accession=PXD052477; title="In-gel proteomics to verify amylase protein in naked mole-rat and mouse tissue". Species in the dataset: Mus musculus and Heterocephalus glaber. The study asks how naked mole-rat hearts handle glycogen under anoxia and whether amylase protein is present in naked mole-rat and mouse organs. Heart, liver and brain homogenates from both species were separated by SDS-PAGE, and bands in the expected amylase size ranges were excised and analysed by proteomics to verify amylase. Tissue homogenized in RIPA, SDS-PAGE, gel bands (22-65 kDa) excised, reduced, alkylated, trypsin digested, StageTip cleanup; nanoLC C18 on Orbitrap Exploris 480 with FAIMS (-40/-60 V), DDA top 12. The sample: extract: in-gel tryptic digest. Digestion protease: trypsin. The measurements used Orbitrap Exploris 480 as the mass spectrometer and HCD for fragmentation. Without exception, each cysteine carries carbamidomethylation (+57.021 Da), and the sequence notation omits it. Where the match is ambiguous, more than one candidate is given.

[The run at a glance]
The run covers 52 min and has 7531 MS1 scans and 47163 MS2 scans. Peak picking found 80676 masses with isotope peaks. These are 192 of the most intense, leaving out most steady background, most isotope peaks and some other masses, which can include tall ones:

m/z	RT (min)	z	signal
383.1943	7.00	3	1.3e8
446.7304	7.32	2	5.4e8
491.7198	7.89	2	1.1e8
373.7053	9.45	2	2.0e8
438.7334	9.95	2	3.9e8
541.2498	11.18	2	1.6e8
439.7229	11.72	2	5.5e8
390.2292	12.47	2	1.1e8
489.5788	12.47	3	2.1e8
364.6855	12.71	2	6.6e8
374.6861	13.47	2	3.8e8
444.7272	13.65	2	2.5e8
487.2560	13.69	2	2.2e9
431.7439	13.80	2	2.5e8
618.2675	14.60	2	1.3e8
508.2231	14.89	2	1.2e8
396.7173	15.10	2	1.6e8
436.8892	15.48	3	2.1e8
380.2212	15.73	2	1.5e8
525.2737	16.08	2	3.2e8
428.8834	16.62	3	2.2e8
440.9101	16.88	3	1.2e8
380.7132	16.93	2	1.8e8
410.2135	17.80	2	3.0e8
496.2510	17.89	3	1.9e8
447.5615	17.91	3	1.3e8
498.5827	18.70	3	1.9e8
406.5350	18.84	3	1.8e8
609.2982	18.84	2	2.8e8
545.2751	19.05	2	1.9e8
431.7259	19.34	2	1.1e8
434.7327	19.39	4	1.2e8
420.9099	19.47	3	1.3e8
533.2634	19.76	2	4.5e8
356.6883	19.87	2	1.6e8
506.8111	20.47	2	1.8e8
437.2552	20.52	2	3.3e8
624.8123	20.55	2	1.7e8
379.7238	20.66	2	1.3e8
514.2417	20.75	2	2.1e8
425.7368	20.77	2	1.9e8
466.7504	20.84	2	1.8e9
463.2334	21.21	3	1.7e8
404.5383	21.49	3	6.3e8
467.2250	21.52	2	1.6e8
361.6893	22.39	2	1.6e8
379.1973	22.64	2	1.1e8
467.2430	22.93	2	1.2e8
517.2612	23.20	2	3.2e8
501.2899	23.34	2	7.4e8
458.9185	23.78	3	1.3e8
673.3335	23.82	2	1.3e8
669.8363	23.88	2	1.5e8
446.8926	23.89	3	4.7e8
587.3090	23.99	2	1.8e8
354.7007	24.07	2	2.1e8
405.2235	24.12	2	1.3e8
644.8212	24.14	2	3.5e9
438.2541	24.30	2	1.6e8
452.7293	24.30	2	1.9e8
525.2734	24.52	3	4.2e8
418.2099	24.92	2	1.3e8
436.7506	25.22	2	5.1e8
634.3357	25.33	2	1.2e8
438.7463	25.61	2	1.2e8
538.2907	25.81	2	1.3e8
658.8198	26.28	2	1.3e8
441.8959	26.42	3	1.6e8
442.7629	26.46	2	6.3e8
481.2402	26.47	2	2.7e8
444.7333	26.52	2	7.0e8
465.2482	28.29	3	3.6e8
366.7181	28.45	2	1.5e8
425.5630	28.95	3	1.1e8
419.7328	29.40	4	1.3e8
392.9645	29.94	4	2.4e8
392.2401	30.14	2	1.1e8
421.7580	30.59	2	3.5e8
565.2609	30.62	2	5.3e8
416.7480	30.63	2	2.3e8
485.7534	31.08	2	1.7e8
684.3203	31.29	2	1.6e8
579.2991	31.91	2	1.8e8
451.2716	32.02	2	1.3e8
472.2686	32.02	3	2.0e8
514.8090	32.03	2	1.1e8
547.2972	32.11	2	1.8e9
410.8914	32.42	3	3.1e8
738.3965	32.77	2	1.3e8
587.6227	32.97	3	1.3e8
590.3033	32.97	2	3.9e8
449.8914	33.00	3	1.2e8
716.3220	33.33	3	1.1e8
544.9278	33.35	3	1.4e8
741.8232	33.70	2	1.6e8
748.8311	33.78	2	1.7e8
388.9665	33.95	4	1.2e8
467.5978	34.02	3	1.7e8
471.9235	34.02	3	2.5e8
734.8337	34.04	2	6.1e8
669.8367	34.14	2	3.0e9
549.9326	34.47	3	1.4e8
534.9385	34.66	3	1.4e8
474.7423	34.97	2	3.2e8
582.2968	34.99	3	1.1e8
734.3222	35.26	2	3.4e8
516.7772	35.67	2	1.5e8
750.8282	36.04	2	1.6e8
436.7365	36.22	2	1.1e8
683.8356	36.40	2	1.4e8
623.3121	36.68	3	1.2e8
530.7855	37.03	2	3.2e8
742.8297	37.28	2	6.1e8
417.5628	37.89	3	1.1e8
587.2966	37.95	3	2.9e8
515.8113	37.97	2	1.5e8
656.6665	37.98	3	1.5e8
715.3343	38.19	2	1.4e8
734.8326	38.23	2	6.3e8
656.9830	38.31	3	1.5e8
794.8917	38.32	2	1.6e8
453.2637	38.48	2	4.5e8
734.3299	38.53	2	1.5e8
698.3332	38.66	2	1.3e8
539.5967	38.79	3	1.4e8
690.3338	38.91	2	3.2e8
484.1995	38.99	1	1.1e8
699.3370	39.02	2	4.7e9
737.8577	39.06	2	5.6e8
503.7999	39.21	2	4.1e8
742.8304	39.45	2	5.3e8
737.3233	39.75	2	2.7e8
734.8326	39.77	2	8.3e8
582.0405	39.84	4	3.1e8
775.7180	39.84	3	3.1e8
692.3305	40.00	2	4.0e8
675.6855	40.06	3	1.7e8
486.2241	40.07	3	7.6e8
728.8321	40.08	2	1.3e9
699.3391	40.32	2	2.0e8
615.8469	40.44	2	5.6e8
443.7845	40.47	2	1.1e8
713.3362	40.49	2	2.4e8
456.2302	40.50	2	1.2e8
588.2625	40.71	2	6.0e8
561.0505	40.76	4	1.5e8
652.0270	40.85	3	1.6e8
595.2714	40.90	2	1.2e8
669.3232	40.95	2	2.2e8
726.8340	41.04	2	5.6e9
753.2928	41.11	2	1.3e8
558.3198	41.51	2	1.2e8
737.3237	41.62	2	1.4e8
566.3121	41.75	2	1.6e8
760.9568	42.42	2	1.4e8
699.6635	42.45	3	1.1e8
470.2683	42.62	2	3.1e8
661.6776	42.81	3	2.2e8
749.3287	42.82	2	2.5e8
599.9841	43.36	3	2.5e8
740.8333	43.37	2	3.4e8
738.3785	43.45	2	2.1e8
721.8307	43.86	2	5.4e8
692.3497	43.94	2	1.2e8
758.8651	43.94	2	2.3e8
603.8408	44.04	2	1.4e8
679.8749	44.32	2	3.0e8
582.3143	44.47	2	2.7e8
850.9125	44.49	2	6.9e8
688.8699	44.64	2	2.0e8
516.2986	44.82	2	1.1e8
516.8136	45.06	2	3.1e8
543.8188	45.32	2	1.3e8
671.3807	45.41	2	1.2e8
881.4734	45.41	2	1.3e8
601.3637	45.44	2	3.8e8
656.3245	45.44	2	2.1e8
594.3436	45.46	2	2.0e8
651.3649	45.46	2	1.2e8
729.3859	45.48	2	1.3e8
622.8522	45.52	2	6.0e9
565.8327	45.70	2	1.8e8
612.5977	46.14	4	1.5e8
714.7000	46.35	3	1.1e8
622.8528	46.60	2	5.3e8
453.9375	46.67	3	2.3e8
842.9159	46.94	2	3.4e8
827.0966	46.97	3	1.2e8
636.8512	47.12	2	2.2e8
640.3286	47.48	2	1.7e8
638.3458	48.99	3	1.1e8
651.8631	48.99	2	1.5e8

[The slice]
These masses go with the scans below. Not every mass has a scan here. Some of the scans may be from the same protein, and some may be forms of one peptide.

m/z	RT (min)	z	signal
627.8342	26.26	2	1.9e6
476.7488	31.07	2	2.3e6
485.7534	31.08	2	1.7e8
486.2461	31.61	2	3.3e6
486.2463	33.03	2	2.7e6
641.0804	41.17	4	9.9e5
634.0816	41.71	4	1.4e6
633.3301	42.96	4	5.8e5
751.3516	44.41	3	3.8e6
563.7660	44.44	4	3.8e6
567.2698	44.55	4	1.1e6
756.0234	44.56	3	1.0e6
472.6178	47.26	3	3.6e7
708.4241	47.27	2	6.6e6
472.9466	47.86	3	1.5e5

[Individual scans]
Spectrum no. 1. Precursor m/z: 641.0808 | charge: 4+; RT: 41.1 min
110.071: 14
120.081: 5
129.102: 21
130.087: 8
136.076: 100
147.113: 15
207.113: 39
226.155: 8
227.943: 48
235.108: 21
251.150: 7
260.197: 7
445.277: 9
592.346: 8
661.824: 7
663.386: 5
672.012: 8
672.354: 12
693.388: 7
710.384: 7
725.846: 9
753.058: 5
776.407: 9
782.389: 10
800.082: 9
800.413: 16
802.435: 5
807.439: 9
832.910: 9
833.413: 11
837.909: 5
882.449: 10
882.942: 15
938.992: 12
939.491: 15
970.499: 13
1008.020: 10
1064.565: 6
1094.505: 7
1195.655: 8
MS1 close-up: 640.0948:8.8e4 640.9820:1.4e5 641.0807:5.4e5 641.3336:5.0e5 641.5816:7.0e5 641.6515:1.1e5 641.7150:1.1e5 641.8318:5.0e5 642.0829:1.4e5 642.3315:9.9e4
Assigned peaks: 147.113 is y1, 260.197 is y2, 445.277 is y5, 592.346 is y6, 693.388 is y7, 807.439 is y8, 970.499 is y9, 1195.655 is y11, 832.910 is y14²⁺, 882.449 is y15²⁺, 938.992 is y16²⁺, 672.012 is y17³⁺, 776.407 is y20³⁺, 800.082 is y21³⁺, 235.108 is b2, 129.102 is y1-H2O, 130.087 is y1-NH3, 207.113 is a2, 226.155 is int(PK), 251.150 is int(LH), 110.071 is immonium H, 120.081 is immonium F, 136.076 is immonium Y, 800.413 is y21³⁺ 13C, 833.413 is y14²⁺ 13C, 939.491 is y16²⁺ 13C
Possible peptides:
- YAAELHLVHW(diox)NPKYNTFGGALK [fairly high, 85%]
Source protein: Carbonic anhydrase (CA3, A0A0P6IYI5, Heterocephalus glaber)

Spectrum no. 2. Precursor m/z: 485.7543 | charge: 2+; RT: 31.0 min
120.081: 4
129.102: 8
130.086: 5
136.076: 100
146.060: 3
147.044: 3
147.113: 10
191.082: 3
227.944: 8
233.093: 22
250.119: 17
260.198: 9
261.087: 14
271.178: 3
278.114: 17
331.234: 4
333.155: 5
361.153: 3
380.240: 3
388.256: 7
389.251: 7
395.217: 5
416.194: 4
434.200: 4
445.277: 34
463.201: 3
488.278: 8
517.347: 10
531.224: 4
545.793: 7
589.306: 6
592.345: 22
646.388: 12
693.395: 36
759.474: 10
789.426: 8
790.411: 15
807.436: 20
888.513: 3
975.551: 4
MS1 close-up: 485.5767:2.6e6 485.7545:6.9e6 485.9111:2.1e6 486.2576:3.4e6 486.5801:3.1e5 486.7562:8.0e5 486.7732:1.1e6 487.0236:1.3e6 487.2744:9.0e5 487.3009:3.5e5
Against scan 1, the neutral mass is about 1590.80 Da lighter. The peaks in common include that scan's y1, y2, y5, y6, y7 and y8.
Assigned peaks: 147.113 is y1, 260.198 is y2, 331.234 is y3, 388.256 is y4, 445.277 is y5, 592.345 is y6, 693.395 is y7, 807.436 is y8, 278.114 is b2, 129.102 is y1-H2O, 130.086 is y1-NH3, 789.426 is y8-H2O, 790.411 is y8-NH3, 395.217 is y8-H2O²⁺, 261.087 is b2-NH3, 361.153 is b3-H2O, 250.119 is a2, 333.155 is int(FGGA), 120.081 is immonium F, 136.076 is immonium Y
Possible peptides:
- YNTFGGALK [high, 99%]
Source protein: Carbonic anhydrase (CA3, A0A0P6IYI5, Heterocephalus glaber)
Further peaks fit a co-eluting peptide: NYSDSELEKITR [z=3] - 389.251 is y3, 517.347 is y4, 646.388 is y5, 759.474 is y6, 888.513 is y7, 975.551 is y8

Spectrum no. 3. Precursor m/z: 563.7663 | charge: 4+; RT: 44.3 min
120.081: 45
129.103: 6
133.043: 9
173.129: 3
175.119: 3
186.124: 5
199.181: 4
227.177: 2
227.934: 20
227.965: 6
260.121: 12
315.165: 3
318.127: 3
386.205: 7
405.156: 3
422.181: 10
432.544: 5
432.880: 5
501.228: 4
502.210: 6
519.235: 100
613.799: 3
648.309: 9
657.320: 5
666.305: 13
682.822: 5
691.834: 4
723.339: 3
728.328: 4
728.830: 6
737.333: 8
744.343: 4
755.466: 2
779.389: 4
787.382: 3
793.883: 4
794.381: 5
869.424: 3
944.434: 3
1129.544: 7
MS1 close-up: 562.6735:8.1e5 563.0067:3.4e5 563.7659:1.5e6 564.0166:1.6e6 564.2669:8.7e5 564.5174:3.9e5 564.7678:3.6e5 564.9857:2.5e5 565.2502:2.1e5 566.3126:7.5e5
Assigned peaks: 175.119 is y1, 422.181 is y3, 519.235 is y4, 260.121 is y4²⁺, 666.305 is y5, 779.389 is y6, 186.124 is b2, 315.165 is b3, 386.205 is b4, 1129.544 is b10, 613.799 is b11²⁺, 657.320 is b12²⁺, 737.333 is b13²⁺, 793.883 is b14²⁺, 318.127 is y2-NH3, 405.156 is y3-NH3, 501.228 is y4-H2O, 502.210 is y4-NH3, 648.309 is b12-H2O²⁺, 728.328 is b13-H2O²⁺, 728.830 is b13-NH3²⁺, 744.343 is int(PFTHFN), 120.081 is immonium F, 133.043 is immonium C(cam), 794.381 is b14²⁺ 13C
Possible peptides:
- GKEAPFTHFNPSCLFPSCR [high, 99%]
Source protein: Carbonic anhydrase (CA3, A0A0P6IYI5, Heterocephalus glaber)

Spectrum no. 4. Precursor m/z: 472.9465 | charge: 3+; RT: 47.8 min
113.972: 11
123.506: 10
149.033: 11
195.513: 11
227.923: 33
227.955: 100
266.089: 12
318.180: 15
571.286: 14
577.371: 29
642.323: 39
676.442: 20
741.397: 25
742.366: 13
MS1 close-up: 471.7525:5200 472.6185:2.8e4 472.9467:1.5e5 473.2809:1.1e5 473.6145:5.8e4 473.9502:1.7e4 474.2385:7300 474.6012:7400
Assigned peaks: 577.371 is y5, 676.442 is y6, 571.286 is b5, 642.323 is b6, 741.397 is b7, 318.180 is int(GIF)
Possible peptides:
- Q(deam)RDGIAVVGIFLK [fairly high, 85%]
Source protein: Carbonic anhydrase (CA3, A0A0P6IYI5, Heterocephalus glaber)

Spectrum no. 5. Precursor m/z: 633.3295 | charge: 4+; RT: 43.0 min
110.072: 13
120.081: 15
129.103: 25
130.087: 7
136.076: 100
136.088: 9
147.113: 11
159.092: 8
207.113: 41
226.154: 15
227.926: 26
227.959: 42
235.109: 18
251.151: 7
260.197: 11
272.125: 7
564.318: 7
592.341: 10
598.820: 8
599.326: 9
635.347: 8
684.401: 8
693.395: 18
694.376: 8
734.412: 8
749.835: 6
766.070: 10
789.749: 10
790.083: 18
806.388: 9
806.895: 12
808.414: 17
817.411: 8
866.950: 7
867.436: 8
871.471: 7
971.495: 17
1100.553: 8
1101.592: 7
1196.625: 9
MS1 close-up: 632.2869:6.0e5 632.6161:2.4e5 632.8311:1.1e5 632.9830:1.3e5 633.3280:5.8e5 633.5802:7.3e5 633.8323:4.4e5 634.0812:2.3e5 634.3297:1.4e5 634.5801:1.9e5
Against scan 1, this peptide measures about 31.01 Da lighter. Shared peaks include scan 1's b2, y1, y2, y6 and y7. Shifted by that mass, divided by the ion's charge: scan 1's y14²⁺ to 817.411, y15²⁺ to 866.950, y20³⁺ to 766.070, y21³⁺ to 789.749.
Assigned peaks: 147.113 is y1, 260.197 is y2, 592.341 is y6, 693.395 is y7, 808.414 is y8, 971.495 is y9, 1196.625 is y11, 598.820 is y11²⁺, 817.411 is y14²⁺, 866.950 is y15²⁺, 766.070 is y20³⁺, 789.749 is y21³⁺, 235.109 is b2, 1100.553 is b19²⁺, 129.103 is y1-H2O, 130.087 is y1-NH3, 207.113 is a2, 226.154 is int(PK), 251.151 is int(LH), 272.125 is int(AAE), 110.072 is immonium H, 120.081 is immonium F, 136.076 is immonium Y, 159.092 is immonium W, 599.326 is y11²⁺ 13C, 790.083 is y21³⁺ 13C
Possible peptides:
- YAAELHLVHWNPKYN(deam)TFGGALK [high, 98%]
Source protein: Carbonic anhydrase (CA3, A0A0P6IYI5, Heterocephalus glaber)

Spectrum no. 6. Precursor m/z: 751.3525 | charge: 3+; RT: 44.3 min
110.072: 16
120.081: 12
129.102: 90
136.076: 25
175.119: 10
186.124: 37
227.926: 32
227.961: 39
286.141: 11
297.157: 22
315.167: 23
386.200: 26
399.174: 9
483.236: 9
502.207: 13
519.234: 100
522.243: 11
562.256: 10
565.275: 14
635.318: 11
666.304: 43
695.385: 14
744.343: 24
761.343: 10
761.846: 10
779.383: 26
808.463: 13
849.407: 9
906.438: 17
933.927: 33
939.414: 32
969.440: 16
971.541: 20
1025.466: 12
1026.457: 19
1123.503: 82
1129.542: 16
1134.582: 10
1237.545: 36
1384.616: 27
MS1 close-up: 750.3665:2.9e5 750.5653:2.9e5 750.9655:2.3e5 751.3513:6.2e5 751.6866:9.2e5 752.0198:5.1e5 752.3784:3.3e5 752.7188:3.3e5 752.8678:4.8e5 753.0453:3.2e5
Same neutral mass as scan 3, at another charge and at about the same time. Shared peaks include that scan's b2, b3, b4, b10, y1, y4, y5 and y6.
Assigned peaks: 175.119 is y1, 519.234 is y4, 666.304 is y5, 779.383 is y6, 939.414 is y7, 1026.457 is y8, 1123.503 is y9, 562.256 is y9²⁺, 1237.545 is y10, 1384.616 is y11, 761.343 is y12²⁺, 933.927 is y15²⁺, 969.440 is y16²⁺, 186.124 is b2, 315.167 is b3, 386.200 is b4, 1129.542 is b10, 565.275 is b10²⁺, 502.207 is y4-NH3, 1025.466 is y17-NH3²⁺, 297.157 is b3-H2O, 483.236 is int(PFTH), 744.343 is int(PFTHFN), 110.072 is immonium H, 120.081 is immonium F, 761.846 is y12²⁺ 13C
Possible peptides:
- GKEAPFTHFNPSCLFPSCR [high, 99%]
Source protein: Carbonic anhydrase (CA3, A0A0P6IYI5, Heterocephalus glaber)

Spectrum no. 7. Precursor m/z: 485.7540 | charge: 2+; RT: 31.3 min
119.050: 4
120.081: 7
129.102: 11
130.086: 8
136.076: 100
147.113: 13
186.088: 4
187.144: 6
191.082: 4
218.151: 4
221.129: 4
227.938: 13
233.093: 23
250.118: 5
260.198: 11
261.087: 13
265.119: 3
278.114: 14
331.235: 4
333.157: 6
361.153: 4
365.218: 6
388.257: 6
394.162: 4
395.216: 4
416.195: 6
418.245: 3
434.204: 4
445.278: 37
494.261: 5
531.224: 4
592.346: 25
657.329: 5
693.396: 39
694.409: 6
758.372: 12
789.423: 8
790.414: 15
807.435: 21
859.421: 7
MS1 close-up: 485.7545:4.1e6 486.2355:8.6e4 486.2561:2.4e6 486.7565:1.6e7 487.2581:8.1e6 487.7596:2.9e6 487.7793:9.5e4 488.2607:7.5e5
The same precursor as scan 2 and at about the same time. Recurring here: scan 2's y1, y2, y3, y4, y5, y6, y7 and y8.
Assigned peaks: 147.113 is y1, 260.198 is y2, 331.235 is y3, 388.257 is y4, 445.278 is y5, 592.346 is y6, 693.396 is y7, 807.435 is y8, 278.114 is b2, 129.102 is y1-H2O, 130.086 is y1-NH3, 789.423 is y8-H2O, 790.414 is y8-NH3, 395.216 is y8-H2O²⁺, 261.087 is b2-NH3, 361.153 is b3-H2O, 250.118 is a2, 186.088 is int(GGA), 333.157 is int(FGGA), 120.081 is immonium F, 136.076 is immonium Y
Possible peptides:
- YNTFGGALK [high, 99%]
Source protein: Carbonic anhydrase (CA3, A0A0P6IYI5, Heterocephalus glaber)

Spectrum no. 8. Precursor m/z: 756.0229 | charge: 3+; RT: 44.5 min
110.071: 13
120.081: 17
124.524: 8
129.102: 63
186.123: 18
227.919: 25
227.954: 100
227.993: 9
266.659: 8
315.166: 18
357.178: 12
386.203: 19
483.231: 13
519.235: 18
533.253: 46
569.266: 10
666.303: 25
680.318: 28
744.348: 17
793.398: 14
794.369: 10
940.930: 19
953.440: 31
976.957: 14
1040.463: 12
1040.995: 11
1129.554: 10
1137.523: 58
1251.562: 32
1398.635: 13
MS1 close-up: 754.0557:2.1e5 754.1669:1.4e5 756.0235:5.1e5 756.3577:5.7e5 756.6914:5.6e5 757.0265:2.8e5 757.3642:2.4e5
Against scan 3, the neutral mass is about 14.01 Da heavier. Recurring here: scan 3's b2, b3, b4 and b10. Shifted by that mass: that scan's y4 to 533.253, y5 to 680.318, y6 to 793.398.
Assigned peaks: 533.253 is y4, 680.318 is y5, 793.398 is y6, 953.440 is y7, 1040.463 is y8, 1137.523 is y9, 569.266 is y9²⁺, 1251.562 is y10, 1398.635 is y11, 940.930 is y15²⁺, 186.123 is b2, 315.166 is b3, 386.203 is b4, 1129.554 is b10, 357.178 is b7-H2O²⁺, 744.348 is int(PFTHFN), 110.071 is immonium H, 120.081 is immonium F
Possible peptides:
- GKEAPFTHFNPSCLFPSCR(me) [fairly high, 85%]
Source protein: Carbonic anhydrase (CA3, A0A0P6IYI5, Heterocephalus glaber)

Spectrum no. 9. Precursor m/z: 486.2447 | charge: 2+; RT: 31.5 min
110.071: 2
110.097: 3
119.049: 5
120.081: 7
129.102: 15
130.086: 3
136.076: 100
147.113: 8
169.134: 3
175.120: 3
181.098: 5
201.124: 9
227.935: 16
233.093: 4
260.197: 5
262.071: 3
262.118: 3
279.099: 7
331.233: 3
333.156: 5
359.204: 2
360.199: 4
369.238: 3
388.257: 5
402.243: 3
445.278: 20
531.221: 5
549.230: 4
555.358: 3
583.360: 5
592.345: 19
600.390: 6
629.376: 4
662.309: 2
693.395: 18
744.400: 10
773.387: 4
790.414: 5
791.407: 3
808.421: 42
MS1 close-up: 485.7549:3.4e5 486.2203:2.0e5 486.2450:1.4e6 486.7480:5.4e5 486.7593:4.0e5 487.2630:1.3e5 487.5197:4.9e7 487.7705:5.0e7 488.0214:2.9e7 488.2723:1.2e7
Relative to scan 2, this peptide measures about 0.98 Da heavier. Recurring here: that scan's y1, y2, y3, y4, y5, y6 and y7. Shifted by that mass: scan 2's b2 to 279.099, y8 to 808.421.
Assigned peaks: 147.113 is y1, 260.197 is y2, 331.233 is y3, 388.257 is y4, 445.278 is y5, 592.345 is y6, 693.395 is y7, 808.421 is y8, 279.099 is b2, 129.102 is y1-H2O, 130.086 is y1-NH3, 790.414 is y8-H2O, 262.071 is b2-NH3, 262.118 is int(FGG), 333.156 is int(FGGA), 120.081 is immonium F, 136.076 is immonium Y
Possible peptides:
- YN(deam)TFGGALK [high, 99%]
Source protein: Carbonic anhydrase (CA3, A0A0P6IYI5, Heterocephalus glaber)

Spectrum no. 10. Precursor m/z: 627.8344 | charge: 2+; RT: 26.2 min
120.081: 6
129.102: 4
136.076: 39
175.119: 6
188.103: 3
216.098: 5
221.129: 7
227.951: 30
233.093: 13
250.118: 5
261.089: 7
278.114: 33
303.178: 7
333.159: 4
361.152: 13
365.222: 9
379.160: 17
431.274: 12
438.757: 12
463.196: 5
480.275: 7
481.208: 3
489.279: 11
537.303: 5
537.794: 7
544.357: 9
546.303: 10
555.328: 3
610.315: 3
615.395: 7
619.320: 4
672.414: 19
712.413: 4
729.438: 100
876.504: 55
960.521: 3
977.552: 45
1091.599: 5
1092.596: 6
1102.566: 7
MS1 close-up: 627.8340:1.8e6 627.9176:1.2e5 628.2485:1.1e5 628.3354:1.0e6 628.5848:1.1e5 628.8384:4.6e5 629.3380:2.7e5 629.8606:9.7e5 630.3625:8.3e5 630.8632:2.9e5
Relative to scan 2, the neutral mass is about 284.16 Da heavier. Shared peaks include that scan's b2. Shifted by that mass: that scan's y1 to 431.274 (y3 here), y2 to 544.357 (y4 here), y3 to 615.395 (y5 here), y4 to 672.414 (y6 here), y5 to 729.438 (y7 here).
Assigned peaks: 175.119 is y1, 303.178 is y2, 431.274 is y3, 544.357 is y4, 615.395 is y5, 672.414 is y6, 729.438 is y7, 365.222 is y7²⁺, 876.504 is y8, 438.757 is y8²⁺, 977.552 is y9, 489.279 is y9²⁺, 1091.599 is y10, 546.303 is y10²⁺, 278.114 is b2, 379.160 is b3, 712.413 is y7-NH3, 960.521 is y9-NH3, 480.275 is y9-H2O²⁺, 537.303 is y10-H2O²⁺, 537.794 is y10-NH3²⁺, 261.089 is b2-NH3, 361.152 is b3-H2O, 250.118 is a2, 619.320 is precursor-NH3²⁺, 188.103 is int(NT-CO), 216.098 is int(NT), 333.159 is int(FGGA), 120.081 is immonium F, 136.076 is immonium Y, 1092.596 is y10 13C
Possible peptides:
- YNTFGGALKQR [high, 99%]
Source protein: Carbonic anhydrase (CA3, A0A0P6IYI5, Heterocephalus glaber)

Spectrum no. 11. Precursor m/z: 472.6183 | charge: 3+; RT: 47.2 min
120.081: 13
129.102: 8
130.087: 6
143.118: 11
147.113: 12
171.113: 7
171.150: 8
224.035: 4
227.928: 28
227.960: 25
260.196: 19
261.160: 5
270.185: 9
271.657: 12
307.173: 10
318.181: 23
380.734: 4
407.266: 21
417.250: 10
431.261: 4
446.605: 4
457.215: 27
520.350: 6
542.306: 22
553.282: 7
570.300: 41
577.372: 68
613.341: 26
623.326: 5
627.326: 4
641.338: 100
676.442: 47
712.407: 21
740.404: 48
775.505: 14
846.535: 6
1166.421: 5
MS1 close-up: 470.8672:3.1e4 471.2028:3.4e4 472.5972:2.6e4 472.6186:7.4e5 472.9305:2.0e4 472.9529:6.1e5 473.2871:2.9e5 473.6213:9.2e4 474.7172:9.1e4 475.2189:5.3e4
Compared with scan 4, this peptide measures about 0.98 Da lighter. Recurring here: that scan's y5 and y6. Shifted by that mass: scan 4's b5 to 570.300, b6 to 641.338, b7 to 740.404.
Assigned peaks: 147.113 is y1, 260.196 is y2, 407.266 is y3, 520.350 is y4, 577.372 is y5, 676.442 is y6, 775.505 is y7, 846.535 is y8, 457.215 is b4, 570.300 is b5, 641.338 is b6, 740.404 is b7, 129.102 is y1-H2O, 130.087 is y1-NH3, 623.326 is b6-H2O, 542.306 is a5, 613.341 is a6, 712.407 is a7, 143.118 is int(GI-CO), 171.113 is int(GI), 261.160 is int(IF), 318.181 is int(GIF), 417.250 is int(VGIF), 120.081 is immonium F
Possible peptides:
- QRDGIAVVGIFLK [high, 99%]
Source protein: Carbonic anhydrase (CA3, A0A0P6IYI5, Heterocephalus glaber)

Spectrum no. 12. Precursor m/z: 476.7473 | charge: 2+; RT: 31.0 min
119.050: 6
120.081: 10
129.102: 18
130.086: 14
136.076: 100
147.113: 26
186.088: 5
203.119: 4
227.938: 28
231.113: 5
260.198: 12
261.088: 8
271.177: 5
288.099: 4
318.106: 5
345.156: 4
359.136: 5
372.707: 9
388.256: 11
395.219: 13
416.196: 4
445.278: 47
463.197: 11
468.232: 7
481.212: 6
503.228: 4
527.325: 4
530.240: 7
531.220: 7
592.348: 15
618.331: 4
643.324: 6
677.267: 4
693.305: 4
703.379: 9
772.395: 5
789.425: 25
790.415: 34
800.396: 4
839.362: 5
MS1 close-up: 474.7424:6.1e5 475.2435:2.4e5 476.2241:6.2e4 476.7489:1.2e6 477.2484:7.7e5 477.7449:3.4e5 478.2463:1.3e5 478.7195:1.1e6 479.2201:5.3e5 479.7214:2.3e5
Compared with scan 7, this peptide measures about 18.01 Da lighter. Shared peaks include that scan's y1, y2, y4, y5 and y6. Shifted by that mass: that scan's y8 to 789.425.
Assigned peaks: 147.113 is y1, 260.198 is y2, 388.256 is y4, 445.278 is y5, 592.348 is y6, 789.425 is y8, 395.219 is y8²⁺, 693.305 is b7, 129.102 is y1-H2O, 130.086 is y1-NH3, 772.395 is y8-NH3, 261.088 is b2-NH3, 468.232 is precursor-NH3²⁺, 186.088 is int(GGA), 203.119 is int(T(-h2o)F-CO), 231.113 is int(T(-h2o)F), 345.156 is int(NT(-h2o)F), 120.081 is immonium F, 136.076 is immonium Y
Possible peptides:
- YNT(-h2o)FGGALK [fairly high, 90%]
Source protein: Carbonic anhydrase (CA3, A0A0P6IYI5, Heterocephalus glaber)

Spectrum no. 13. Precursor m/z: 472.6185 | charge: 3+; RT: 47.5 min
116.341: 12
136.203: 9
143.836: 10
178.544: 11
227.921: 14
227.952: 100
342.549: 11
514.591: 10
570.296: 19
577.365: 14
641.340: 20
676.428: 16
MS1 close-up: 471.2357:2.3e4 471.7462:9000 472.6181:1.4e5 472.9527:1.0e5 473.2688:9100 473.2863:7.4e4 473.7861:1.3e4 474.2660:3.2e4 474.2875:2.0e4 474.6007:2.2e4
Same precursor as scan 11 and at about the same time. Shared peaks include scan 11's b5, b6, y5 and y6.
Assigned peaks: 577.365 is y5, 676.428 is y6, 570.296 is b5, 641.340 is b6
Possible peptides:
- QRDGIAVVGIFLK [fairly high, 90%]
Source protein: Carbonic anhydrase (CA3, A0A0P6IYI5, Heterocephalus glaber)

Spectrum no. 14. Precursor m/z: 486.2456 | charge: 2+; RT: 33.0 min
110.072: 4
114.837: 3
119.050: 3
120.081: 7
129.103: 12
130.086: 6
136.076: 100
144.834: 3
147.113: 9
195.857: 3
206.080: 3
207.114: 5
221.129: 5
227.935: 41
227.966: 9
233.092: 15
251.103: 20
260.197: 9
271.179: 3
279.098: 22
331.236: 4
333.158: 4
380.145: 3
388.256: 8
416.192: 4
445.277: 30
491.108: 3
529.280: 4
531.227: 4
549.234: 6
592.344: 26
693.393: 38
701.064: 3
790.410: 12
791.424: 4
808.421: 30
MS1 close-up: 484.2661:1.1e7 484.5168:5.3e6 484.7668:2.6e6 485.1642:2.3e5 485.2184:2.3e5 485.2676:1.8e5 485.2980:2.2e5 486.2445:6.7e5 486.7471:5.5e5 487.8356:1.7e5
Same precursor as scan 9. Shared peaks include scan 9's y1, y2, y3, y4, y5, y6, y7 and y8.
Assigned peaks: 147.113 is y1, 260.197 is y2, 331.236 is y3, 388.256 is y4, 445.277 is y5, 592.344 is y6, 693.393 is y7, 808.421 is y8, 279.098 is b2, 380.145 is b3, 129.103 is y1-H2O, 130.086 is y1-NH3, 790.410 is y8-H2O, 251.103 is a2, 333.158 is int(FGGA), 120.081 is immonium F, 136.076 is immonium Y
Possible peptides:
- YN(deam)TFGGALK [high, 99%]
Source protein: Carbonic anhydrase (CA3, A0A0P6IYI5, Heterocephalus glaber)

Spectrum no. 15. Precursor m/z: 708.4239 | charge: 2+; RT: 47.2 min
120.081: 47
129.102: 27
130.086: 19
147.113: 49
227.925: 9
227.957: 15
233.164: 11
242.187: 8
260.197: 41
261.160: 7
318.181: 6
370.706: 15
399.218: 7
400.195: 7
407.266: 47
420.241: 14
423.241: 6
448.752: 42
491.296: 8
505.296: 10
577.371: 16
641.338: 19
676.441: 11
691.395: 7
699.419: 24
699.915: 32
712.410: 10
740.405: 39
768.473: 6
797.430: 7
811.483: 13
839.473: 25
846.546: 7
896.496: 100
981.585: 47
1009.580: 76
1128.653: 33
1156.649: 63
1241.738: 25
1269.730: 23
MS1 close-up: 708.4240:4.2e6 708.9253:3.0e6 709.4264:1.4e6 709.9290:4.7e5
Same neutral mass as scan 11, at another charge and at about the same time. Shared peaks include scan 11's b6, b7, y1, y2, y3, y5, y6 and y8.
Assigned peaks: 147.113 is y1, 260.197 is y2, 407.266 is y3, 577.371 is y5, 676.441 is y6, 846.546 is y8, 400.195 is b3, 641.338 is b6, 740.405 is b7, 370.706 is b7²⁺, 839.473 is b8, 420.241 is b8²⁺, 896.496 is b9, 448.752 is b9²⁺, 1009.580 is b10, 505.296 is b10²⁺, 1156.649 is b11, 1269.730 is b12, 129.102 is y1-H2O, 130.086 is y1-NH3, 242.187 is y2-H2O, 712.410 is a7, 811.483 is a8, 981.585 is a10, 1128.653 is a11, 1241.738 is a12, 699.419 is precursor-H2O²⁺, 699.915 is precursor-NH3²⁺, 233.164 is int(IF-CO), 261.160 is int(IF), 318.181 is int(GIF), 120.081 is immonium F
Possible peptides:
- QRDGIAVVGIFLK [high, 99%]
Source protein: Carbonic anhydrase (CA3, A0A0P6IYI5, Heterocephalus glaber)

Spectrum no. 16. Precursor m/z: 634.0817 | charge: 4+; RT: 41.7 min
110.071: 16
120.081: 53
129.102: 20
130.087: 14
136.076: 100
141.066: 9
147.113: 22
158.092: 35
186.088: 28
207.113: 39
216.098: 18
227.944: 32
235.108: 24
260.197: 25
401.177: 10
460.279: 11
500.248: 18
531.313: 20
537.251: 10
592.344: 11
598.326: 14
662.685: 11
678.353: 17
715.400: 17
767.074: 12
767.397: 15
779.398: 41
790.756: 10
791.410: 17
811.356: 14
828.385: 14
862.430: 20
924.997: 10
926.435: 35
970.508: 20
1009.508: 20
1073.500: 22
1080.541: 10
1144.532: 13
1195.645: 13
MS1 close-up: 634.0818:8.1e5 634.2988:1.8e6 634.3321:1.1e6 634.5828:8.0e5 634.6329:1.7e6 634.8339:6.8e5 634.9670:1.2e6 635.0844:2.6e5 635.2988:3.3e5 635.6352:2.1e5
Assigned peaks: 147.113 is y1, 260.197 is y2, 592.344 is y6, 970.508 is y9, 1195.645 is y11, 598.326 is y11²⁺, 924.997 is y16²⁺, 662.685 is y17³⁺, 767.074 is y20³⁺, 790.756 is y21³⁺, 235.108 is b2, 129.102 is y1-H2O, 130.087 is y1-NH3, 207.113 is a2, 186.088 is int(GGA), 216.098 is int(NT), 110.071 is immonium H, 120.081 is immonium F, 136.076 is immonium Y
Possible peptides:
- YAAELHLVHW(kyn)NPKYNTFGGALK [very low, 35%]
Source protein: Carbonic anhydrase (CA3, A0A0P6IYI5, Heterocephalus glaber), if the peptide is right

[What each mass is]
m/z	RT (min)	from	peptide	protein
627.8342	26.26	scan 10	YNTFGGALKQR	CA3
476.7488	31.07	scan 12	YNT(-h2o)FGGALK	CA3
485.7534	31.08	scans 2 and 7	YNTFGGALK	CA3
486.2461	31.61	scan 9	YN(deam)TFGGALK	CA3
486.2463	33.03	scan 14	YN(deam)TFGGALK	CA3
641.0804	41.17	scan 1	YAAELHLVHW(diox)NPKYNTFGGALK	CA3
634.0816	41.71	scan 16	YAAELHLVHW(kyn)NPKYNTFGGALK (only a guess)	CA3, if the peptide is right
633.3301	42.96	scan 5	YAAELHLVHWNPKYN(deam)TFGGALK	CA3
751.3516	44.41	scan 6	GKEAPFTHFNPSCLFPSCR	CA3
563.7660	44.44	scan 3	GKEAPFTHFNPSCLFPSCR	CA3
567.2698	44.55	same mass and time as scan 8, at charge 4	GKEAPFTHFNPSCLFPSCR(me)	CA3
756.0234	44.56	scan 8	GKEAPFTHFNPSCLFPSCR(me)	CA3
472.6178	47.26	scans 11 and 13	QRDGIAVVGIFLK	CA3
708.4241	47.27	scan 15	QRDGIAVVGIFLK	CA3
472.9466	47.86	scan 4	Q(deam)RDGIAVVGIFLK	CA3

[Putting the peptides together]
- Scans 1, 2, 3, 4, 5, 6, 7, 8, 9, 10, 11, 12, 13, 14 and 15: 5 peptides of Carbonic anhydrase (CA3, A0A0P6IYI5, Heterocephalus glaber). These scans cover residues 149-183 and 205-223 of its 295 residues. Scan 16 may belong here too.